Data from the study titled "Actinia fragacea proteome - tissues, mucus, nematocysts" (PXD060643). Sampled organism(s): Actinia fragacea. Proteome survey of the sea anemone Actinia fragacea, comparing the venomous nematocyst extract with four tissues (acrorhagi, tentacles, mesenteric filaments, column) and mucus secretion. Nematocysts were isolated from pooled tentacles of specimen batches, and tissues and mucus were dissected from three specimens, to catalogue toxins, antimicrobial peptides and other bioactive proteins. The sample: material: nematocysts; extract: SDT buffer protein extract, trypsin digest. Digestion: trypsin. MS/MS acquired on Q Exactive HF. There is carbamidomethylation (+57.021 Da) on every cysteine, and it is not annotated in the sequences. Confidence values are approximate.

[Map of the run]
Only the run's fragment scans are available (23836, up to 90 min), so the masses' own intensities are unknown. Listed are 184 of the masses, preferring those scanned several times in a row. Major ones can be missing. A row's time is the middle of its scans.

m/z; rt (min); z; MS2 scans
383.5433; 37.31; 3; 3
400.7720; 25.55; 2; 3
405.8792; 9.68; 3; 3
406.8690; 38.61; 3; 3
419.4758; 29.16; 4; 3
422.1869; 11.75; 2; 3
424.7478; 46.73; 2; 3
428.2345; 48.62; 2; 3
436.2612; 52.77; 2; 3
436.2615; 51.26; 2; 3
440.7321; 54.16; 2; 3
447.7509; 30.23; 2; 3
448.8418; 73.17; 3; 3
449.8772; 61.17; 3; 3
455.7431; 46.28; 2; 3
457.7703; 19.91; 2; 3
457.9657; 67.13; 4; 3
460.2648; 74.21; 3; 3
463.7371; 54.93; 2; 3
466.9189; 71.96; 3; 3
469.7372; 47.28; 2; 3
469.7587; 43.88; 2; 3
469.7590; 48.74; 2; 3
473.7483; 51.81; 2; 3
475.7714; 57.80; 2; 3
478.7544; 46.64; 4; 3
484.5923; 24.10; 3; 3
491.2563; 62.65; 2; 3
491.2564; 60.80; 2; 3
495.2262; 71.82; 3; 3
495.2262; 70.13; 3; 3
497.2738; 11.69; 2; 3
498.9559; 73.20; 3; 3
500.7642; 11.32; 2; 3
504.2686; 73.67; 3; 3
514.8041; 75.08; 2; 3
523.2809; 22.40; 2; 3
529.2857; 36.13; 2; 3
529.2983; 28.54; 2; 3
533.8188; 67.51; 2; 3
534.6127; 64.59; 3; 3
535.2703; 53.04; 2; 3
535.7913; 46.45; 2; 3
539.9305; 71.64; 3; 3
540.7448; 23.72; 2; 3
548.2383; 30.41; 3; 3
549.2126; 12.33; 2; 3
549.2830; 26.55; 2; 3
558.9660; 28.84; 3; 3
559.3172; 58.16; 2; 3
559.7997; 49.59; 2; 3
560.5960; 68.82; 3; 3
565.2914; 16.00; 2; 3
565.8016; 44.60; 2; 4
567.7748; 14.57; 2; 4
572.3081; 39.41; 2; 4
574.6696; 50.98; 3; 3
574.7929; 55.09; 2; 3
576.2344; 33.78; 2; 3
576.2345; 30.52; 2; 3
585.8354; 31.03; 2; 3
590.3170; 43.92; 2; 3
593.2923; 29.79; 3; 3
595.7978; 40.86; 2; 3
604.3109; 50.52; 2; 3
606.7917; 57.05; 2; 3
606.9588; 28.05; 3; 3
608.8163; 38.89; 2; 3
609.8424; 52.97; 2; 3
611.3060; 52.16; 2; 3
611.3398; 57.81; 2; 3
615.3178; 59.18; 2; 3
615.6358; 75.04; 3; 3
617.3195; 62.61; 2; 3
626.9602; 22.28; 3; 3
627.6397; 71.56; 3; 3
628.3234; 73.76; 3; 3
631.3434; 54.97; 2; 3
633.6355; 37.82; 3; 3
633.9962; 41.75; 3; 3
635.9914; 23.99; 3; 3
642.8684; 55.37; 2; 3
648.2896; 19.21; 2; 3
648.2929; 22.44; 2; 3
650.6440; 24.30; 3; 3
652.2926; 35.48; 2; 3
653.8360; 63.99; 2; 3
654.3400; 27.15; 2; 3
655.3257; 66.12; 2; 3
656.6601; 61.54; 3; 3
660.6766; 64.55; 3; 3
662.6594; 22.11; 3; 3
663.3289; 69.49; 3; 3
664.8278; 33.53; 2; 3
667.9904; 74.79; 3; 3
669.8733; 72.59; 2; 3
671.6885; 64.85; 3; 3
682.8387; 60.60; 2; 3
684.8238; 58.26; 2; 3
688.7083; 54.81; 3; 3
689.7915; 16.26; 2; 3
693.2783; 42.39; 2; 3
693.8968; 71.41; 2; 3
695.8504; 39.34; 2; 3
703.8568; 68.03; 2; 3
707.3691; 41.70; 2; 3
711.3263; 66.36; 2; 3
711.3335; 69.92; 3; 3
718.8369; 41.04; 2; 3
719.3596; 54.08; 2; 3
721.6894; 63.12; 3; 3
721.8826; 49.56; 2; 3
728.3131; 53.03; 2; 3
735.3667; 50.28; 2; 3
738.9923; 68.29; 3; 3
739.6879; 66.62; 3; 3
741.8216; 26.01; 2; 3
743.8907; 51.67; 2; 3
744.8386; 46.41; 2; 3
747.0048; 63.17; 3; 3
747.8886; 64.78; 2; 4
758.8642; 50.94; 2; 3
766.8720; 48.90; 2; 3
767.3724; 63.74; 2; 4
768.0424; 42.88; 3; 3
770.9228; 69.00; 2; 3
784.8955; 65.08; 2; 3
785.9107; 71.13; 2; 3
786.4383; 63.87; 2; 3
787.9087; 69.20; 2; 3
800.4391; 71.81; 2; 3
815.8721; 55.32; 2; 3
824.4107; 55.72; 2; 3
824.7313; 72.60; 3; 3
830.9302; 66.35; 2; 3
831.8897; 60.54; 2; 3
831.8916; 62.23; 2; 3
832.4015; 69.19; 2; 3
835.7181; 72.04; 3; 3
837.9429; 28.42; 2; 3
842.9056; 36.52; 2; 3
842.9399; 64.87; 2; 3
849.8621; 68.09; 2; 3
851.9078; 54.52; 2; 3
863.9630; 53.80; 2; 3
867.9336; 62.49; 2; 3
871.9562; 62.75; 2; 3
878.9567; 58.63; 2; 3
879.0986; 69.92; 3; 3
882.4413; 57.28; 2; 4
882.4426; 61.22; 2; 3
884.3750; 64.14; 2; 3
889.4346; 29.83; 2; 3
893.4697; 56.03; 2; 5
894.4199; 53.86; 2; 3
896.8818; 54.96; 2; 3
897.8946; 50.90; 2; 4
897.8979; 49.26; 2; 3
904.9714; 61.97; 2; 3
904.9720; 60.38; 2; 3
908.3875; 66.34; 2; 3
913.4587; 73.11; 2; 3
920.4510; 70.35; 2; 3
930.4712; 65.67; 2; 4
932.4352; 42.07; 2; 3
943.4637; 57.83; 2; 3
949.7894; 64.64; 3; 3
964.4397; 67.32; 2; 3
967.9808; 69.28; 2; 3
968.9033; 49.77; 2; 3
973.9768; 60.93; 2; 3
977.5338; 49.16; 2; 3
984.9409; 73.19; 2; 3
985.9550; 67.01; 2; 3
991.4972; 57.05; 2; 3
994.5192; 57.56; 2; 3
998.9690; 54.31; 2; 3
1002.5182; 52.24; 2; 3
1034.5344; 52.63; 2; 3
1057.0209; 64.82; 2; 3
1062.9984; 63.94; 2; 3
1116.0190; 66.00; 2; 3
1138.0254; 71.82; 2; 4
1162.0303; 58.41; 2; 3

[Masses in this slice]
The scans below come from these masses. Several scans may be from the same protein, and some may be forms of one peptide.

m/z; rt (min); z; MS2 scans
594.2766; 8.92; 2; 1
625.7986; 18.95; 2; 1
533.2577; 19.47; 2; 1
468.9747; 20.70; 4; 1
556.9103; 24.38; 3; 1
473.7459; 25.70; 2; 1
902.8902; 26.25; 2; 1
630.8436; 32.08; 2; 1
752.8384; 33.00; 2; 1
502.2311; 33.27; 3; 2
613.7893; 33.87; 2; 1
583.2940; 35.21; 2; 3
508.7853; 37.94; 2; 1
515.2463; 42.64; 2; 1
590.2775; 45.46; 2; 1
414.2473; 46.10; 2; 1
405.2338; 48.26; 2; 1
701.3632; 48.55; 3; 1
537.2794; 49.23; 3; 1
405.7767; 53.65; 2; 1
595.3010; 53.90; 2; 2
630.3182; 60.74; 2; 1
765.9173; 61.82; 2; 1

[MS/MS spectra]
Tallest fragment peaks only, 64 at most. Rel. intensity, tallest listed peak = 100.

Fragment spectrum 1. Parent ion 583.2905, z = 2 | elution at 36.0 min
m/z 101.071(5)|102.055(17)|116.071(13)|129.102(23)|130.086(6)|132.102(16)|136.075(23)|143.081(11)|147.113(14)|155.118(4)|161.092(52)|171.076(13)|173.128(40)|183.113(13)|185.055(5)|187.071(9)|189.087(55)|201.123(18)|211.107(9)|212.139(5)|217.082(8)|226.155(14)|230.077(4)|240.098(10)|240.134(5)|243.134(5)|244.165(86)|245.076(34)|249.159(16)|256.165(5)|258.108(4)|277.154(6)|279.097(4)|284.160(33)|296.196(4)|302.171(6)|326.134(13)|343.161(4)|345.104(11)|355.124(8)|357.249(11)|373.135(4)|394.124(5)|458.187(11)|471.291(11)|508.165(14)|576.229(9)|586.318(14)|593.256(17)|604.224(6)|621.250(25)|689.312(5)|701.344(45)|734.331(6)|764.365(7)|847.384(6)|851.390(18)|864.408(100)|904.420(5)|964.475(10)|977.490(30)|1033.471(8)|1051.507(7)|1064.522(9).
Ranking:
- TSIYDDNLPK 99%
From: Hematopoietic prostaglandin D synthase-like isoform X1 (LOC116306881, A0A6P8J0A8, Actinia tenebrosa)
Fragment annotation: y1 (147.113), y2 (244.165), y3 (357.249), y4 (471.291), y5 (586.318), y6 (701.344), y7 (864.408), y8 (977.490), y9 (1064.522), b2 (189.087), b3 (302.171), y1-H2O (129.102), y1-NH3 (130.086), y2-H2O (226.155), y7-NH3 (847.384), b2-H2O (171.076), b3-H2O (284.160), a2 (161.092), internal-SI-CO (173.128), internal-SI-H2O (183.113), internal-SI (201.123), internal-DN (230.077), internal-IY-CO (249.159), internal-IY (277.154), internal-YD (279.097), internal-DNL (343.161), internal-DDN (345.104), internal-YDD (394.124), internal-DDNL (458.187), internal-YDDN (508.165), imm Y (136.075)

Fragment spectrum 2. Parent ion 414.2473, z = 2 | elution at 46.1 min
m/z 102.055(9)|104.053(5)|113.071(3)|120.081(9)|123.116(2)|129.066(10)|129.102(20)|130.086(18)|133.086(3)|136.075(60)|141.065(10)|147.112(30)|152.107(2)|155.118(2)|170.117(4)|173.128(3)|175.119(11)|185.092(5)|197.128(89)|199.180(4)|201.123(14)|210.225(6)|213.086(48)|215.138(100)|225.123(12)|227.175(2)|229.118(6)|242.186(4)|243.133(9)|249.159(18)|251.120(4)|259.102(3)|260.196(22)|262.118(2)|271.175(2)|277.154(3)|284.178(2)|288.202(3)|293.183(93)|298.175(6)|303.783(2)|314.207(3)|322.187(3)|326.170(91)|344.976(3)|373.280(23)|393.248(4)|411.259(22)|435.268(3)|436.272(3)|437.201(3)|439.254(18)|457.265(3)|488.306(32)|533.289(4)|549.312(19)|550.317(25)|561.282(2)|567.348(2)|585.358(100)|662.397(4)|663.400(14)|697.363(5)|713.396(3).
Ranking:
- ELPDLIK 75%
- ELPDILK 20%
From: glutamine--fructose-6-phosphate transaminase (isomerizing) (LOC116298194, A0A6P8IAX9, Actinia tenebrosa)
Fragment annotation (best match): y1 (147.112), y2 (260.196), y3 (373.280), y4 (488.306), y5 (585.358), y5^2 (293.183), b2 (243.133), y1-H2O (129.102), y1-NH3 (130.086), y2-H2O (242.186), y5-H2O (567.348), y5-H2O^2 (284.178), b2-H2O (225.123), b4-H2O (437.201), a1 (102.055), a2 (215.138), internal-PD-CO (185.092), internal-LI-CO (199.180), internal-DL-CO (201.123), internal-PD (213.086), internal-LI (227.175), internal-DL (229.118), internal-LPD (326.170), internal-LPDL (439.254)

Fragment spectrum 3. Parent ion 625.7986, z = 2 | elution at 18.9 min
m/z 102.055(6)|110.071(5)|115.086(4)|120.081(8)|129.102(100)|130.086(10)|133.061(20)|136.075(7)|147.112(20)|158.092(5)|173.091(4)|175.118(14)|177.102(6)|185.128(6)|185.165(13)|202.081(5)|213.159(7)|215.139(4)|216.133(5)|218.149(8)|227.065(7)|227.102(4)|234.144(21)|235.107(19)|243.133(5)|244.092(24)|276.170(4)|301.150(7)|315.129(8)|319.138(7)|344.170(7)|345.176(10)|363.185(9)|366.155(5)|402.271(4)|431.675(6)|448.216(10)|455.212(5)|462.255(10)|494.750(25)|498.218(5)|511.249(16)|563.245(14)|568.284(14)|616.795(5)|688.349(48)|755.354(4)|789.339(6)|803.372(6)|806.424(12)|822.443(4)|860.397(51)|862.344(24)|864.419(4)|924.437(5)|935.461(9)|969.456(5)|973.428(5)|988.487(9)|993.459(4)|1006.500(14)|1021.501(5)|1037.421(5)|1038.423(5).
Ranking:
- DFKGDPEVESK 99%
From: Uncharacterized protein LOC116308981 (LOC116308981, A0A6P8J6G1, Actinia tenebrosa)
Fragment annotation: y1 (147.112), y2 (234.144), y3 (363.185), y4 (462.255), y6 (688.349), y7 (803.372), y8 (860.397), y9 (988.487), y9^2 (494.750), y10^2 (568.284), b4 (448.216), b5 (563.245), b7 (789.339), y1-H2O (129.102), y1-NH3 (130.086), y2-H2O (216.133), y3-H2O (345.176), a2 (235.107), precursor-H2O^2 (616.795), internal-PE (227.102), internal-FK (276.170), internal-KGD (301.150), internal-PEVE (455.212), imm E (102.055), imm F (120.081)

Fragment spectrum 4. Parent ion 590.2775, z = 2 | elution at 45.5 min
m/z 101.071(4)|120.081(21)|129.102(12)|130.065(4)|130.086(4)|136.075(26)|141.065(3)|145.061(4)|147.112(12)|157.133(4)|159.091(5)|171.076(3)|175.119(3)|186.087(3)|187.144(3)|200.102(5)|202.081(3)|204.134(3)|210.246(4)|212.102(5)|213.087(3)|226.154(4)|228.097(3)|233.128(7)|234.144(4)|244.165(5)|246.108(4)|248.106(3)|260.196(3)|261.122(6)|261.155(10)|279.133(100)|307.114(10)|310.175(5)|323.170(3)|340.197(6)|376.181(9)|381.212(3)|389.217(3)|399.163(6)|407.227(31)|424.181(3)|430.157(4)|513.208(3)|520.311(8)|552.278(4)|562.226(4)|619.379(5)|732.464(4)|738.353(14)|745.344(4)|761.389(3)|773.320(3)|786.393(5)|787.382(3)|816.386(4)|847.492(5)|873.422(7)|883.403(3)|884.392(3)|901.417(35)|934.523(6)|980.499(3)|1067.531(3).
Ranking:
- KPNPDWYPY 99%
From: Hematopoietic prostaglandin D synthase-like isoform X1 (LOC116306881, A0A6P8J0A8, Actinia tenebrosa)
Fragment annotation: y2 (279.133), b2 (226.154), b3 (340.197), b5 (552.278), b6 (738.353), b7 (901.417), y2-H2O (261.122), b3-NH3 (323.170), b7-H2O (883.403), b7-NH3 (884.392), a7 (873.422), internal-PN (212.102), internal-PD (213.087), internal-PDW (399.163), internal-PNPD (424.181), internal-NPDW (513.208), internal-PDWY (562.226), internal-PNPDWY (773.320), imm Y (136.075), imm W (159.091)
Apparently also in the isolation window: SGTSDIVLPYK, 2+, precursor 590.32. Ions: b2 (145.061), y1 (147.112), b3 (246.108), y2 (310.175), y3 (407.227), y4 (520.311), y5 (619.379), y6 (732.464), y7 (847.492), y8 (934.523)

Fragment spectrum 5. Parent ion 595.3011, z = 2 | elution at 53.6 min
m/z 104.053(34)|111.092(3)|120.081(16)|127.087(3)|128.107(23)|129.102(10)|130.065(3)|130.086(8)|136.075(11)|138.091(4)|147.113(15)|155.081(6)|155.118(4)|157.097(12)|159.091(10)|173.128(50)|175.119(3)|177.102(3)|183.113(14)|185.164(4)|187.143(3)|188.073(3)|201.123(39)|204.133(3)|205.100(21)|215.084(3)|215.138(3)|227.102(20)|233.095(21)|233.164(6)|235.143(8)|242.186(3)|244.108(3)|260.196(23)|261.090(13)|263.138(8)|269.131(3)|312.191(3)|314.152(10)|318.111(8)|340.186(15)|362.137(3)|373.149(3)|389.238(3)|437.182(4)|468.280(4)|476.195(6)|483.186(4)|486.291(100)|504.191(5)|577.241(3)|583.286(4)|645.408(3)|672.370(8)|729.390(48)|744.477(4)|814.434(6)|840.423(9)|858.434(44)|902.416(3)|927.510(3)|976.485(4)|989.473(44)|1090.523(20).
Ranking:
- VTMEGWPEIK 99%
From: Hematopoietic prostaglandin D synthase-like isoform X1 (LOC116306881, A0A6P8J0A8, Actinia tenebrosa)
Fragment annotation: y1 (147.113), y2 (260.196), y3 (389.238), y4 (486.291), y5 (672.370), y6 (729.390), y7 (858.434), y8 (989.473), y9 (1090.523), b2 (201.123), y1-H2O (129.102), y1-NH3 (130.086), y2-H2O (242.186), y4-H2O (468.280), y7-H2O (840.423), b2-H2O (183.113), b3-H2O (314.152), a2 (173.128), internal-TM-CO (205.100), internal-TM-H2O (215.084), internal-PE (227.102), internal-TM (233.095), internal-GW (244.108), internal-ME (261.090), internal-MEG (318.111), internal-PEI (340.186), internal-TME (362.137), internal-EGW (373.149), internal-MEGW (504.191), imm M (104.053), imm W (159.091)

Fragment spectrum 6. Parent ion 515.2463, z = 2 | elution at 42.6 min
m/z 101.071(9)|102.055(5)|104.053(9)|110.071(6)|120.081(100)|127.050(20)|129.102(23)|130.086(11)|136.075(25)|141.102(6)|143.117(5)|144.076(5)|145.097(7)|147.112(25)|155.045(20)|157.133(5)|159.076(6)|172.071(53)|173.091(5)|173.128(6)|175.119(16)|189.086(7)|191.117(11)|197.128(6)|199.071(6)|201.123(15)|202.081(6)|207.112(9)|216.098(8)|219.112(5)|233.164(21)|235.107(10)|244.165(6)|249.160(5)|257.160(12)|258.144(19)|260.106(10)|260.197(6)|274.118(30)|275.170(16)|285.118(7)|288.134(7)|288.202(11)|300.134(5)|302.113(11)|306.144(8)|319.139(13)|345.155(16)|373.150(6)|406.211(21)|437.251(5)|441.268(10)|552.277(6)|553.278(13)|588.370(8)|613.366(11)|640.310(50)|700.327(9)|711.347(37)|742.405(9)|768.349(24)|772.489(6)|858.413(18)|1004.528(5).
Ranking:
- GNFASFMQK 99%
From: glutamine--fructose-6-phosphate transaminase (isomerizing) (LOC116298194, A0A6P8IAX9, Actinia tenebrosa)
Fragment annotation: y1 (147.112), y2 (275.170), y3 (406.211), y4 (553.278), y5 (640.310), y6 (711.347), y7 (858.413), b2 (172.071), b3 (319.139), y1-H2O (129.102), y1-NH3 (130.086), y2-H2O (257.160), y2-NH3 (258.144), b2-NH3 (155.045), b3-NH3 (302.113), b4-NH3 (373.150), a2 (144.076), internal-AS (159.076), internal-FA-CO (191.117), internal-SF-CO (207.112), internal-FA (219.112), internal-SF (235.107), internal-MQ (260.106), internal-FAS-H2O (288.134), internal-FAS (306.144), imm Q (101.071), imm M (104.053), imm F (120.081)

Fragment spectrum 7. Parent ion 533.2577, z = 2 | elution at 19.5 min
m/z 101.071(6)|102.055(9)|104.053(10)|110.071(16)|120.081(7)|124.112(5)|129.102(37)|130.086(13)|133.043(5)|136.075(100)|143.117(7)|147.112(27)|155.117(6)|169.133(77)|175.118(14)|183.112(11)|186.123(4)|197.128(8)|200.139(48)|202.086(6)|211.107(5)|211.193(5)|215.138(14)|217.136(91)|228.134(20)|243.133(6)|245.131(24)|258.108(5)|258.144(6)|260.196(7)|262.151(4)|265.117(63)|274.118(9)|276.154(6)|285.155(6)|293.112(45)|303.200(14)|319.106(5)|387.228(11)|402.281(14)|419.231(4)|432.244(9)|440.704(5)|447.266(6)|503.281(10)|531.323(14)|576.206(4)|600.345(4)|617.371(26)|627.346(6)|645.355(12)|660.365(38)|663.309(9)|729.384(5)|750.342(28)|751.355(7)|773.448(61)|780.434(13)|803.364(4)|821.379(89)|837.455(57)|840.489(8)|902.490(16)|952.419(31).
Ranking:
- IMASCAEGVK 99%
From: 4-trimethylaminobutyraldehyde dehydrogenase-like (LOC116300320, A0A6P8IE98, Actinia tenebrosa)
Fragment annotation: y1 (147.112), y3 (303.200), y4 (432.244), y5 (503.281), y6 (663.309), y7 (750.342), y8 (821.379), y9 (952.419), b2 (245.131), y1-H2O (129.102), y1-NH3 (130.086), y8-H2O (803.364), a2 (217.136), internal-AEG (258.108), internal-ASC (319.106), imm E (102.055), imm M (104.053), imm C(cam) (133.043)

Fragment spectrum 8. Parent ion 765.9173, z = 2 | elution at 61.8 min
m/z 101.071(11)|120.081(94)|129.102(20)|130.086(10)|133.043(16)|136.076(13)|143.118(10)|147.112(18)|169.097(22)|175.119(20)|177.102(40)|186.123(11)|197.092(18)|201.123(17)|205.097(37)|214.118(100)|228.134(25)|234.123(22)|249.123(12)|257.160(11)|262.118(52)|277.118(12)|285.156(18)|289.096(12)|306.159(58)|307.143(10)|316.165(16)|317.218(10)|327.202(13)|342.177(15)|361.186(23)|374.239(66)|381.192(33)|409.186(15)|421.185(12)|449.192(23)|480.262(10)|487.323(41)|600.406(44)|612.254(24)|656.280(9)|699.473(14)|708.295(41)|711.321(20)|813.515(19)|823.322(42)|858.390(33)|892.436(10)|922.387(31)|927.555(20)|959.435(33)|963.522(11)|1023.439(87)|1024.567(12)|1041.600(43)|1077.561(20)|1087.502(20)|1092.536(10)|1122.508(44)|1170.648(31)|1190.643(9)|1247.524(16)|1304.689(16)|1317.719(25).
Ranking:
- VNFENNNVLLGGLK 99%
From: glutamine--fructose-6-phosphate transaminase (isomerizing) (LOC116298194, A0A6P8IAX9, Actinia tenebrosa)
Fragment annotation: y1 (147.112), y3 (317.218), y4 (374.239), y5 (487.323), y6 (600.406), y7 (699.473), y8 (813.515), y9 (927.555), y10 (1041.600), y11 (1170.648), y12 (1317.719), b2 (214.118), b3 (361.186), y1-H2O (129.102), y1-NH3 (130.086), y10-NH3 (1024.567), b2-NH3 (197.092), a2 (186.123), internal-LGG (228.134), internal-NVL (327.202), imm F (120.081)
Apparently also in the isolation window: GFGFVTVDSAEDMR, 2+, precursor 765.85. Ions: y1 (175.119), b2 (205.097), b3 (262.118), y2 (306.159), b4 (409.186), y3 (421.185), y6 (708.295), y7 (823.322), y8 (922.387), y9 (1023.439), y10 (1122.508)

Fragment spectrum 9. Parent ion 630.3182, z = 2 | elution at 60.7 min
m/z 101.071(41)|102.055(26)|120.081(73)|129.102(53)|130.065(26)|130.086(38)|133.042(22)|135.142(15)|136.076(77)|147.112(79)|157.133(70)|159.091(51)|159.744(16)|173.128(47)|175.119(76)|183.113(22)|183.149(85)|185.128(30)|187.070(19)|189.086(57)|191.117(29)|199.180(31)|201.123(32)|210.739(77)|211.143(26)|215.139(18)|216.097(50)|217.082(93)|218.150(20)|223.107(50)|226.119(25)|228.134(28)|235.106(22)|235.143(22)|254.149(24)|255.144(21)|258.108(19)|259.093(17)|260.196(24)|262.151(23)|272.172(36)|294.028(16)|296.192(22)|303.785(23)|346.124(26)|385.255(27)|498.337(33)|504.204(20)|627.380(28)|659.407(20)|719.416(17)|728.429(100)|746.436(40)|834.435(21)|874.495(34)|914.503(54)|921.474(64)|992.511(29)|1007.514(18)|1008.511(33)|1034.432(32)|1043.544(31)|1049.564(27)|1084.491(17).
Ranking:
- SEEWTEILPR 99%
From: Allantoate amidinohydrolase (LOC116290429, A0A6P8HCI4, Actinia tenebrosa)
Fragment annotation: y1 (175.119), y2 (272.172), y3 (385.255), y4 (498.337), y5 (627.380), y6 (728.429), y7 (914.503), y8 (1043.544), b2 (217.082), b3 (346.124), y2-NH3 (255.144), a2 (189.086), imm E (102.055), imm W (159.091)

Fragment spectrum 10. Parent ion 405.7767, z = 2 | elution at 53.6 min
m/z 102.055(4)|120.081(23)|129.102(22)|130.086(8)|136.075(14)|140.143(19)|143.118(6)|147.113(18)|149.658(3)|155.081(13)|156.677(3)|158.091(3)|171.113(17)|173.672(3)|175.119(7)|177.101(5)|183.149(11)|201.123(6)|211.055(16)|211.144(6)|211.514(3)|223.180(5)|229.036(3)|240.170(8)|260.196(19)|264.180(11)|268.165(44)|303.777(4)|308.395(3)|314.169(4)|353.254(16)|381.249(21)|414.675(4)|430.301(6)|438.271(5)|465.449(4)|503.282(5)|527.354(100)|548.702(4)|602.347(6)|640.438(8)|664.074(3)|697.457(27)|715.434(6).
Ranking:
- LGIPGIIK 99%
From: Allantoate amidinohydrolase (LOC116290429, A0A6P8HCI4, Actinia tenebrosa)
Fragment annotation: y1 (147.113), y2 (260.196), y4 (430.301), y5 (527.354), y5^2 (264.180), y6 (640.438), y7 (697.457), b2 (171.113), b4 (381.249), b5 (438.271), y1-H2O (129.102), y1-NH3 (130.086), a2 (143.118), a4 (353.254), internal-PG (155.081), internal-IP-CO (183.149), internal-IP (211.144), internal-GIP (268.165)

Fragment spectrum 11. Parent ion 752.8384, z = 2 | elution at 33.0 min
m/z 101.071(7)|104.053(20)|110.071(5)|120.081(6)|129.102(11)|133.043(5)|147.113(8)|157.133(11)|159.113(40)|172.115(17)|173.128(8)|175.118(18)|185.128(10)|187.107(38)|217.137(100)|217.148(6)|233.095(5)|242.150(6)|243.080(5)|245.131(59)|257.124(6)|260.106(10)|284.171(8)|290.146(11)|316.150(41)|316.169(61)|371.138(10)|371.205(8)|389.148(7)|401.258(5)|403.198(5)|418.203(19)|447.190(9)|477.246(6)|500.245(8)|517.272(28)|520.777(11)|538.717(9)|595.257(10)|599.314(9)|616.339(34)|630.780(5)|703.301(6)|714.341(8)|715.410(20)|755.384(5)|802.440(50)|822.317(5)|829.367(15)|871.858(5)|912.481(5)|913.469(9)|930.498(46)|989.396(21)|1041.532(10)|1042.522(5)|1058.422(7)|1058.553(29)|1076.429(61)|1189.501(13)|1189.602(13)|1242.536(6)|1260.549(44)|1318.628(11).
Ranking:
- MIALSCDDVESHK 90%
From: Peroxiredoxin-6-like (LOC116304834, A0A6P8IU89, Actinia tenebrosa)
Fragment annotation: y1 (147.113), y2 (284.171), y3 (371.205), y4 (500.245), y5 (599.314), y6 (714.341), y7 (829.367), y8 (989.396), y9 (1076.429), y9^2 (538.717), y10^2 (595.257), y11 (1260.549), y11^2 (630.780), b2 (245.131), b3 (316.169), y1-H2O (129.102), y9-H2O (1058.422), y11-H2O (1242.536), a2 (217.137), internal-IA-CO (157.133), internal-IA (185.128), internal-VES (316.150), imm M (104.053), imm H (110.071), imm C(cam) (133.043)

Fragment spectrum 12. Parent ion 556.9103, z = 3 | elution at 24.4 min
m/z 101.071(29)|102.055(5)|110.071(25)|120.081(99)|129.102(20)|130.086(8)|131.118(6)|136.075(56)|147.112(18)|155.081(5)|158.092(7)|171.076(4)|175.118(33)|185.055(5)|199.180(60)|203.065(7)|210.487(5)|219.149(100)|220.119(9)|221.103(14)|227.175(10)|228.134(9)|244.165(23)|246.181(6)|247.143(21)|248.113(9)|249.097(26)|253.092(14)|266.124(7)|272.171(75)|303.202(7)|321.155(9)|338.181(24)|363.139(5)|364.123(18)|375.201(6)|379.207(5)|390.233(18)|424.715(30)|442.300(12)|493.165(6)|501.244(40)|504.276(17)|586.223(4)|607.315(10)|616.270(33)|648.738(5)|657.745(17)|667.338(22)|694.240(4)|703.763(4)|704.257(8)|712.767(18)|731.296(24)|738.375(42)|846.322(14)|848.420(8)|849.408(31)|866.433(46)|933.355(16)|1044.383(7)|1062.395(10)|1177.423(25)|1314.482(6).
Ranking:
- LIQHDESDDDYYR 99%
From: glutamine--fructose-6-phosphate transaminase (isomerizing) (LOC116298194, A0A6P8IAX9, Actinia tenebrosa)
Fragment annotation: y1 (175.118), y2 (338.181), y3 (501.244), y4 (616.270), y5 (731.296), y6 (846.322), y7 (933.355), y8 (1062.395), y9 (1177.423), y10 (1314.482), y10^2 (657.745), b2 (227.175), b5 (607.315), y1-NH3 (158.092), y2-NH3 (321.155), y8-H2O (1044.383), y10-H2O^2 (648.738), y11-H2O^2 (712.767), a2 (199.180), internal-IQH (379.207), imm Q (101.071), imm E (102.055), imm H (110.071), imm Y (136.075)

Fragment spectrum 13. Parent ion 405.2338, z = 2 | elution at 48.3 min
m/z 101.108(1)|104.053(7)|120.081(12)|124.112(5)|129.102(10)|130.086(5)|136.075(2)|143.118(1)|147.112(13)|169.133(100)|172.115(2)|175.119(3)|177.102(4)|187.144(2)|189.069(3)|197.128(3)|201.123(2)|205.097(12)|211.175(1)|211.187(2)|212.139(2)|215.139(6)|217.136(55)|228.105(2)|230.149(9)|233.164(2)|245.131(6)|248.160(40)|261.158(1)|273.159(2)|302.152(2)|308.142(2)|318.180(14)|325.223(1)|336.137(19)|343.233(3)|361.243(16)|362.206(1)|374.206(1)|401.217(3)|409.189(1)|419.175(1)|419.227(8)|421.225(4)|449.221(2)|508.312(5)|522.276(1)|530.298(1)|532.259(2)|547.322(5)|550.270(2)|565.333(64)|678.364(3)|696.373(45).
Ranking:
- LMGFLTK 99%
From: Hematopoietic prostaglandin D synthase-like isoform X1 (LOC116306881, A0A6P8J0A8, Actinia tenebrosa)
Fragment annotation: y1 (147.112), y2 (248.160), y3 (361.243), y4 (508.312), y5 (565.333), y6 (696.373), b2 (245.131), b3 (302.152), b4 (449.221), y1-H2O (129.102), y1-NH3 (130.086), y2-H2O (230.149), y3-H2O (343.233), y5-H2O (547.322), y6-H2O (678.364), a2 (217.136), a4 (421.225), internal-GF-CO (177.102), internal-LT-CO (187.144), internal-MG (189.069), internal-LT-H2O (197.128), internal-GF (205.097), internal-LT (215.139), internal-FL-CO (233.164), internal-FL (261.158), internal-GFL (318.180), internal-MGF (336.137), internal-FLT (362.206), internal-GFLT (419.227), imm K (101.108), imm M (104.053), imm F (120.081)

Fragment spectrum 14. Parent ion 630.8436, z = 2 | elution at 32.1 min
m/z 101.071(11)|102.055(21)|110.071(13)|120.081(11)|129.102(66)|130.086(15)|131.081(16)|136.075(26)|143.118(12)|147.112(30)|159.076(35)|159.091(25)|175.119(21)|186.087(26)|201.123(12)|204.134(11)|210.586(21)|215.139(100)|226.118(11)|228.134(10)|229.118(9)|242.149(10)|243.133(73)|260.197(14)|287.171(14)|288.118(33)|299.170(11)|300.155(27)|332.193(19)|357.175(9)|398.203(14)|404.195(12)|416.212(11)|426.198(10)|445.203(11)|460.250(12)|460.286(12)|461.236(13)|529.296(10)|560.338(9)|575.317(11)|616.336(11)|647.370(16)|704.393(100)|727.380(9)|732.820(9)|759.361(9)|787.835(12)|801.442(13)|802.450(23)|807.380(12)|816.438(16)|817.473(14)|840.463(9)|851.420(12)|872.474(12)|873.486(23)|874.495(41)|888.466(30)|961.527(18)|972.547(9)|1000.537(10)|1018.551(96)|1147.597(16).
Ranking:
- LEGSGIGSSNVIK 99%
From: glutamine--fructose-6-phosphate transaminase (isomerizing) (LOC116298194, A0A6P8IAX9, Actinia tenebrosa)
Fragment annotation: y1 (147.112), y2 (260.197), y5 (560.338), y6 (647.370), y7 (704.393), y8 (817.473), y9 (874.495), y10 (961.527), y11 (1018.551), y12 (1147.597), b2 (243.133), b3 (300.155), y1-H2O (129.102), y1-NH3 (130.086), y11-H2O (1000.537), b5-H2O (426.198), a2 (215.139), internal-GIG (228.134), imm E (102.055)

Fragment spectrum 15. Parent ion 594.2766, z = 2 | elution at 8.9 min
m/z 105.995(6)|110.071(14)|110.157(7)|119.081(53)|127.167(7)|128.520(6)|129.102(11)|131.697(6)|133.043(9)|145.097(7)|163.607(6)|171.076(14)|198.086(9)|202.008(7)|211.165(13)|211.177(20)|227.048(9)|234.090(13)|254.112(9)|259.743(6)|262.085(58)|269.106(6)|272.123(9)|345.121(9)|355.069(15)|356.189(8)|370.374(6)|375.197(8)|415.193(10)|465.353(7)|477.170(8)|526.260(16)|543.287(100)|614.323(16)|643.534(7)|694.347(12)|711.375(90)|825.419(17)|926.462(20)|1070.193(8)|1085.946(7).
Ranking:
- TCTNPAPANGGK 99%
From: Coadhesin-like (LOC116291854, A0A6P8HJ95, Actinia tenebrosa)
Fragment annotation: y4 (375.197), y6 (543.287), y7 (614.323), y8 (711.375), y8^2 (356.189), y9 (825.419), y10 (926.462), b2 (262.085), b4 (477.170), y1-H2O (129.102), y6-NH3 (526.260), y8-NH3 (694.347), b3-H2O (345.121), a2 (234.090), imm C(cam) (133.043)

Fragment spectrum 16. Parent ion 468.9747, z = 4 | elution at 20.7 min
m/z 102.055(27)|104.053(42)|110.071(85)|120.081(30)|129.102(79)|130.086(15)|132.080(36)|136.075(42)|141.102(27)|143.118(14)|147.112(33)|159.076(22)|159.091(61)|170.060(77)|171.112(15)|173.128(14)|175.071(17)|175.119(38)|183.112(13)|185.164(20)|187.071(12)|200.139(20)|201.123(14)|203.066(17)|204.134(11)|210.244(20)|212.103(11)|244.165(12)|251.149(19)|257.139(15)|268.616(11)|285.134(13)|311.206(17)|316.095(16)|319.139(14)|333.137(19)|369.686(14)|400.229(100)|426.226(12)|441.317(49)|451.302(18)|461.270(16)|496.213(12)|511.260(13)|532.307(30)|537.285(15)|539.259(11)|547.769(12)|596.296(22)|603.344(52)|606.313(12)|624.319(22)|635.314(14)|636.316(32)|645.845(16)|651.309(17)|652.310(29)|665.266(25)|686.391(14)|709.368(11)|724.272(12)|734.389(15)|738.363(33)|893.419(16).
Ranking:
- WATHGEPNELNSHPQR 99%
From: glutamine--fructose-6-phosphate transaminase (isomerizing) (LOC116298194, A0A6P8IAX9, Actinia tenebrosa)
Fragment annotation: y1 (175.119), y3 (400.229), y4 (537.285), y5 (624.319), y6 (738.363), y6^2 (369.686), y7^2 (426.226), y9^2 (547.769), y10^2 (596.296), y14^3 (539.259), y5-H2O (606.313), imm E (102.055), imm H (110.071), imm W (159.091)

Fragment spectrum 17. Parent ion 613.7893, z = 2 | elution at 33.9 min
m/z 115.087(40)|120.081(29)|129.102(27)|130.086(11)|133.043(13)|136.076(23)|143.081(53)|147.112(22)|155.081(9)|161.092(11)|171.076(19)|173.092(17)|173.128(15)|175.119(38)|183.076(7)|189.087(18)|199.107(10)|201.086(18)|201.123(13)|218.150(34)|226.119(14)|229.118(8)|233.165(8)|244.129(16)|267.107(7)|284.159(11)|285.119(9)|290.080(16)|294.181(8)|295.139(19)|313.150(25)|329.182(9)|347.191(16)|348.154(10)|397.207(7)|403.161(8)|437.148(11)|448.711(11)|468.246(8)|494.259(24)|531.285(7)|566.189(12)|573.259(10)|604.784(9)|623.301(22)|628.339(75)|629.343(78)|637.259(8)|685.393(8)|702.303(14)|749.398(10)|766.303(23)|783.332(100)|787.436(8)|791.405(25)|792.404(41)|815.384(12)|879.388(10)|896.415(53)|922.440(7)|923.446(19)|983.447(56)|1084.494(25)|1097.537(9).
Ranking:
- AATSICEFEAK 99%
From: Glutathione peroxidase (LOC116303299, A0A6P8IP98, Actinia tenebrosa)
Fragment annotation: y1 (147.112), y2 (218.150), y3 (347.191), y4 (494.259), y5 (623.301), y6 (783.332), y7 (896.415), y7^2 (448.711), y8 (983.447), y9 (1084.494), b2 (143.081), b3 (244.129), y1-H2O (129.102), y1-NH3 (130.086), y2-NH3 (201.123), y3-H2O (329.182), y6-NH3 (766.303), y7-NH3 (879.388), b3-H2O (226.119), b4-H2O (313.150), a2 (115.087), precursor-H2O^2 (604.784), internal-AT-H2O (155.081), internal-TS-CO (161.092), internal-TS-H2O (171.076), internal-AT (173.092), internal-EA-H2O (183.076), internal-TS (189.087), internal-EA (201.086), internal-CE (290.080), internal-FEA (348.154), internal-ICE (403.161), internal-CEF (437.148), internal-CEFE (566.189), imm F (120.081), imm C(cam) (133.043)

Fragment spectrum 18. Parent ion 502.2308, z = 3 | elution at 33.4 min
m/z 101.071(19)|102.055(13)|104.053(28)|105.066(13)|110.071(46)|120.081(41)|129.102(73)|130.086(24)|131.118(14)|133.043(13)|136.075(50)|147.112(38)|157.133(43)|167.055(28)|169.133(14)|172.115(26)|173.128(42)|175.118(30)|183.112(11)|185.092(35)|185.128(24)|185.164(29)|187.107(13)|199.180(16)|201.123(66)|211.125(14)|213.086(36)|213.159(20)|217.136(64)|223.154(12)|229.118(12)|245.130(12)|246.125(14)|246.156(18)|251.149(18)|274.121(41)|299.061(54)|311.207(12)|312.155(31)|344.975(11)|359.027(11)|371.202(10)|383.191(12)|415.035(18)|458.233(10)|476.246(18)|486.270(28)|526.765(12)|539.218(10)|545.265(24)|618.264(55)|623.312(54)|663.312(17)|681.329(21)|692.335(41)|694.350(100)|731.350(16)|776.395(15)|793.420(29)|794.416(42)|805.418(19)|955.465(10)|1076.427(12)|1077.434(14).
Same neutral mass as scan 11, in a different charge state and at about the same time. Shared peaks include scan 11's b2, y1, y3 and y9.
Ranking:
- MIALSCDDVESHK 90%
From: Peroxiredoxin-6-like (LOC116304834, A0A6P8IU89, Actinia tenebrosa)
Fragment annotation: y1 (147.112), y3 (371.202), y9 (1076.427), b2 (245.130), y1-H2O (129.102), y1-NH3 (130.086), a2 (217.136), imm E (102.055), imm M (104.053), imm H (110.071), imm C(cam) (133.043), y9 13C (1077.434)

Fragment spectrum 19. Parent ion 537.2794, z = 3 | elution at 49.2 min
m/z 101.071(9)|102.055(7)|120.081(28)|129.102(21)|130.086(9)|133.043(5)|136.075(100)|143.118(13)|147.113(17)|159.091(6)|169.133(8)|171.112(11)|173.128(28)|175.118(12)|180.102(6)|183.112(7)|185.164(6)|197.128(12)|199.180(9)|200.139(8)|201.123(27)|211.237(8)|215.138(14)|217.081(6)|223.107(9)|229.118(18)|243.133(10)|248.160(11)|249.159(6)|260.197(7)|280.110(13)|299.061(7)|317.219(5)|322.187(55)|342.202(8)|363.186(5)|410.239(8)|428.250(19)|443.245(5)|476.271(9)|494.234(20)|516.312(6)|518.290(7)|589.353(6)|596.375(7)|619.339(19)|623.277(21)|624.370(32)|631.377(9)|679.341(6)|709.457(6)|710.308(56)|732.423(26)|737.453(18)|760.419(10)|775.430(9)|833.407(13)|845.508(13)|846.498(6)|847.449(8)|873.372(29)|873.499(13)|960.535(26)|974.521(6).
Ranking:
- ADKLPVIYSEGDFR 99%
From: glutamine--fructose-6-phosphate transaminase (isomerizing) (LOC116298194, A0A6P8IAX9, Actinia tenebrosa)
Fragment annotation: y1 (175.118), y2 (322.187), y4 (494.234), y5 (623.277), y6 (710.308), y7 (873.372), b4 (428.250), b6 (624.370), b7 (737.453), b4-H2O (410.239), a6 (596.375), a7 (709.457), internal-PV-CO (169.133), internal-PV (197.128), internal-SE (217.081), imm E (102.055), imm F (120.081), imm Y (136.075)
Apparently also in the isolation window: IDIINSTLGK, 2+, precursor 537.31. Ions: y1 (147.113), b2 (229.118), y3 (317.219), b3 (342.202), y6 (619.339), y7 (732.423), y8 (845.508), y9 (960.535)

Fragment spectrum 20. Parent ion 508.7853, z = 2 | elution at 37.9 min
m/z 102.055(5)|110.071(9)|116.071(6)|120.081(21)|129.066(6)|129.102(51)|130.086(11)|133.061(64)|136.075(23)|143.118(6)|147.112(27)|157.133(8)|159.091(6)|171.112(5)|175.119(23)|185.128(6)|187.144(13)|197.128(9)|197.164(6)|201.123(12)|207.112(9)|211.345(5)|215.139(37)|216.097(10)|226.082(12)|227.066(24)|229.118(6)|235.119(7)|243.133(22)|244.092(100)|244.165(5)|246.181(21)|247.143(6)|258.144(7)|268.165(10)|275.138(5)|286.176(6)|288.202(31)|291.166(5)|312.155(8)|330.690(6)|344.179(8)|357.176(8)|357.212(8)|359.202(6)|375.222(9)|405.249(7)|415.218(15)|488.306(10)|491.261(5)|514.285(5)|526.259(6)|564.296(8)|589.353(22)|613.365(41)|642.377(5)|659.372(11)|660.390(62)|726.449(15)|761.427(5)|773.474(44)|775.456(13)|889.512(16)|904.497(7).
Ranking:
- DQIATLEVK 99%
From: 4-trimethylaminobutyraldehyde dehydrogenase-like (LOC116300320, A0A6P8IE98, Actinia tenebrosa)
Fragment annotation: y1 (147.112), y2 (246.181), y3 (375.222), y4 (488.306), y5 (589.353), y6 (660.390), y7 (773.474), b2 (244.092), b3 (357.176), y1-H2O (129.102), y1-NH3 (130.086), y3-H2O (357.212), y5-H2O^2 (286.176), y6-H2O (642.377), b2-H2O (226.082), b2-NH3 (227.066), a2 (216.097), internal-TLE (344.179), internal-ATLE (415.218), imm E (102.055)

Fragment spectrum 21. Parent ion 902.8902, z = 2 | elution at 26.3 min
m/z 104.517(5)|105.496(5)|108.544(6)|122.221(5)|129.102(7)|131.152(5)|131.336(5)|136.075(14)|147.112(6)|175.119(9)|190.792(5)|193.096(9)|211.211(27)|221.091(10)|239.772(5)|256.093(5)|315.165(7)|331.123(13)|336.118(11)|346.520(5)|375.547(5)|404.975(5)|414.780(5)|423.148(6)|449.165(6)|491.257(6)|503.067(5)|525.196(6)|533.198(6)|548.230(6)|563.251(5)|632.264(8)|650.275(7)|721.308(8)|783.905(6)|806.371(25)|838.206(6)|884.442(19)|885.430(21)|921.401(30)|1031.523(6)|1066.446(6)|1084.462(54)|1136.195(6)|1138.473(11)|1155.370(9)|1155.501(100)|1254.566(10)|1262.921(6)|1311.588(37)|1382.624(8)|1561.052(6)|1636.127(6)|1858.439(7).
Ranking:
- GYDSAGVAYDSNNNTTR 99%
From: glutamine--fructose-6-phosphate transaminase (isomerizing) (LOC116298194, A0A6P8IAX9, Actinia tenebrosa)
Fragment annotation: y1 (175.119), y4 (491.257), y7 (806.371), y8 (921.401), y9 (1084.462), y10 (1155.501), y11 (1254.566), y12 (1311.588), y13 (1382.624), b2 (221.091), b3 (336.118), b4 (423.148), b7 (650.275), b8 (721.308), y9-H2O (1066.446), y10-NH3 (1138.473), b6-H2O (533.198), b7-H2O (632.264), a2 (193.096), internal-SAGV (315.165), internal-DSAG (331.123), imm Y (136.075)

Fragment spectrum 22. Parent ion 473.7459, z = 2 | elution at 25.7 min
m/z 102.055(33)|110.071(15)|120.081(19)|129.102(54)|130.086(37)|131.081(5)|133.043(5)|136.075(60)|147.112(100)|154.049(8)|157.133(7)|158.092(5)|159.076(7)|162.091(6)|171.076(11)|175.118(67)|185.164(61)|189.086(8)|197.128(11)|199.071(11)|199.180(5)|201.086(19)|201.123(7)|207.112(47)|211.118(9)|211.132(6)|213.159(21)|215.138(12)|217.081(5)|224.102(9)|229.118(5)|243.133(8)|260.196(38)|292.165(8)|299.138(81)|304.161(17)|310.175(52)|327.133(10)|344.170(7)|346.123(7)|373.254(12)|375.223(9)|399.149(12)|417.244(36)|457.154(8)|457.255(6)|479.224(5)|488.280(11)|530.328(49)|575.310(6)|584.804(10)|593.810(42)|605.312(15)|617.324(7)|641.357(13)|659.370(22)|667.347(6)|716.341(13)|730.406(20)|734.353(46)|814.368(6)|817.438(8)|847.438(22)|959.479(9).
Ranking:
- ESAELLER 99%
From: Centrosome-associated protein CEP250-like (LOC116286350, A0A6P8GZY9, Actinia tenebrosa)
Fragment annotation: y1 (175.118), y2 (304.161), y3 (417.244), y4 (530.328), y5 (659.370), y6 (730.406), y7 (817.438), b2 (217.081), y1-NH3 (158.092), y5-H2O (641.357), b2-H2O (199.071), b4-H2O (399.149), a1 (102.055), a2 (189.086)

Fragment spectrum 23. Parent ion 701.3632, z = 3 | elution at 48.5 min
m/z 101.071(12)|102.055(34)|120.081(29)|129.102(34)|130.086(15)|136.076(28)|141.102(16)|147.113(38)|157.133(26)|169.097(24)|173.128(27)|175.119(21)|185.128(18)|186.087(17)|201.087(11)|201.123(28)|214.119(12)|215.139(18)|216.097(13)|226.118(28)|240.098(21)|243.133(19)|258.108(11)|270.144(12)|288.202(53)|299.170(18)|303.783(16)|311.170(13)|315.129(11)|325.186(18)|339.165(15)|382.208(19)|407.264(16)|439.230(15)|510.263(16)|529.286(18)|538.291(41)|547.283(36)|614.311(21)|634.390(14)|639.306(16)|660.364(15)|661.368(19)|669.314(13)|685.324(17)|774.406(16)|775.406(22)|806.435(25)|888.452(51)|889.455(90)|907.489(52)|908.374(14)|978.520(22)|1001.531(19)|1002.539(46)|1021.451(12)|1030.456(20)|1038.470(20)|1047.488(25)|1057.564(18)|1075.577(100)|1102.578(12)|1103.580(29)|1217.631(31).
Ranking: none found

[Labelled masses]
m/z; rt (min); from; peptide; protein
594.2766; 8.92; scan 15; TCTNPAPANGGK; Coadhesin-like (A0A6P8HJ95)
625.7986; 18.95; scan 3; DFKGDPEVESK; Uncharacterized protein LOC116308981 (A0A6P8J6G1)
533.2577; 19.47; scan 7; IMASCAEGVK; 4-trimethylaminobutyraldehyde dehydrogenase-like (A0A6P8IE98)
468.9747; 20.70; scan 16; WATHGEPNELNSHPQR; glutamine--fructose-6-phosphate transaminase (isomerizing) (A0A6P8IAX9)
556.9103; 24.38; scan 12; LIQHDESDDDYYR; glutamine--fructose-6-phosphate transaminase (isomerizing) (A0A6P8IAX9)
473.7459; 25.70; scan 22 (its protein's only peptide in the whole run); ESAELLER; Centrosome-associated protein CEP250-like (A0A6P8GZY9) (rests on one peptide)
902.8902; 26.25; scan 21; GYDSAGVAYDSNNNTTR; glutamine--fructose-6-phosphate transaminase (isomerizing) (A0A6P8IAX9)
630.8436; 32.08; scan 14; LEGSGIGSSNVIK; glutamine--fructose-6-phosphate transaminase (isomerizing) (A0A6P8IAX9)
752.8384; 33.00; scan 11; MIALSCDDVESHK; Peroxiredoxin-6-like (A0A6P8IU89)
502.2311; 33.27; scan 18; MIALSCDDVESHK; Peroxiredoxin-6-like (A0A6P8IU89)
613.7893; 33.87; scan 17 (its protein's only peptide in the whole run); AATSICEFEAK; Glutathione peroxidase (A0A6P8IP98) (rests on one peptide)
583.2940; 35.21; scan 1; TSIYDDNLPK; Hematopoietic prostaglandin D synthase-like isoform X1 (A0A6P8J0A8)
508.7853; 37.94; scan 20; DQIATLEVK; 4-trimethylaminobutyraldehyde dehydrogenase-like (A0A6P8IE98)
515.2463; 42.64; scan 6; GNFASFMQK; glutamine--fructose-6-phosphate transaminase (isomerizing) (A0A6P8IAX9)
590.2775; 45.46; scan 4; KPNPDWYPY; Hematopoietic prostaglandin D synthase-like isoform X1 (A0A6P8J0A8)
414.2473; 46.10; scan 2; ELPDLIK (I or L uncertain); glutamine--fructose-6-phosphate transaminase (isomerizing) (A0A6P8IAX9)
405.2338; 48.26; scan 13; LMGFLTK; Hematopoietic prostaglandin D synthase-like isoform X1 (A0A6P8J0A8)
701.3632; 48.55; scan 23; not assigned; -
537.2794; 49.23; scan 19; ADKLPVIYSEGDFR; glutamine--fructose-6-phosphate transaminase (isomerizing) (A0A6P8IAX9)
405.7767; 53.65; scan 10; LGIPGIIK; Allantoate amidinohydrolase (A0A6P8HCI4)
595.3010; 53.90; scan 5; VTMEGWPEIK; Hematopoietic prostaglandin D synthase-like isoform X1 (A0A6P8J0A8)
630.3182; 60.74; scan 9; SEEWTEILPR; Allantoate amidinohydrolase (A0A6P8HCI4)
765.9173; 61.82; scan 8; VNFENNNVLLGGLK; glutamine--fructose-6-phosphate transaminase (isomerizing) (A0A6P8IAX9)

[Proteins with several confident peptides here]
- Scans 1, 4, 5 and 13: 4 peptides of Hematopoietic prostaglandin D synthase-like isoform X1 (LOC116306881, A0A6P8J0A8, Actinia tenebrosa). These scans cover residues 34-43, 122-138 and 208-216 of its 216 residues.
- Scans 2, 6, 8, 12, 14, 16, 19 and 21: 8 peptides of glutamine--fructose-6-phosphate transaminase (isomerizing) (LOC116298194, A0A6P8IAX9, Actinia tenebrosa). These scans cover residues 34-50, 88-103, 213-239, 296-308, 323-331, 348-361 and 516-522 of its 685 residues.
- Scans 7 and 20: 2 peptides of 4-trimethylaminobutyraldehyde dehydrogenase-like (LOC116300320, A0A6P8IE98, Actinia tenebrosa). These scans cover residues 113-121 and 264-273 of its 520 residues.
- Scans 9 and 10: 2 peptides of Allantoate amidinohydrolase (LOC116290429, A0A6P8HCI4, Actinia tenebrosa). These scans cover residues 86-93 and 147-156 of its 393 residues.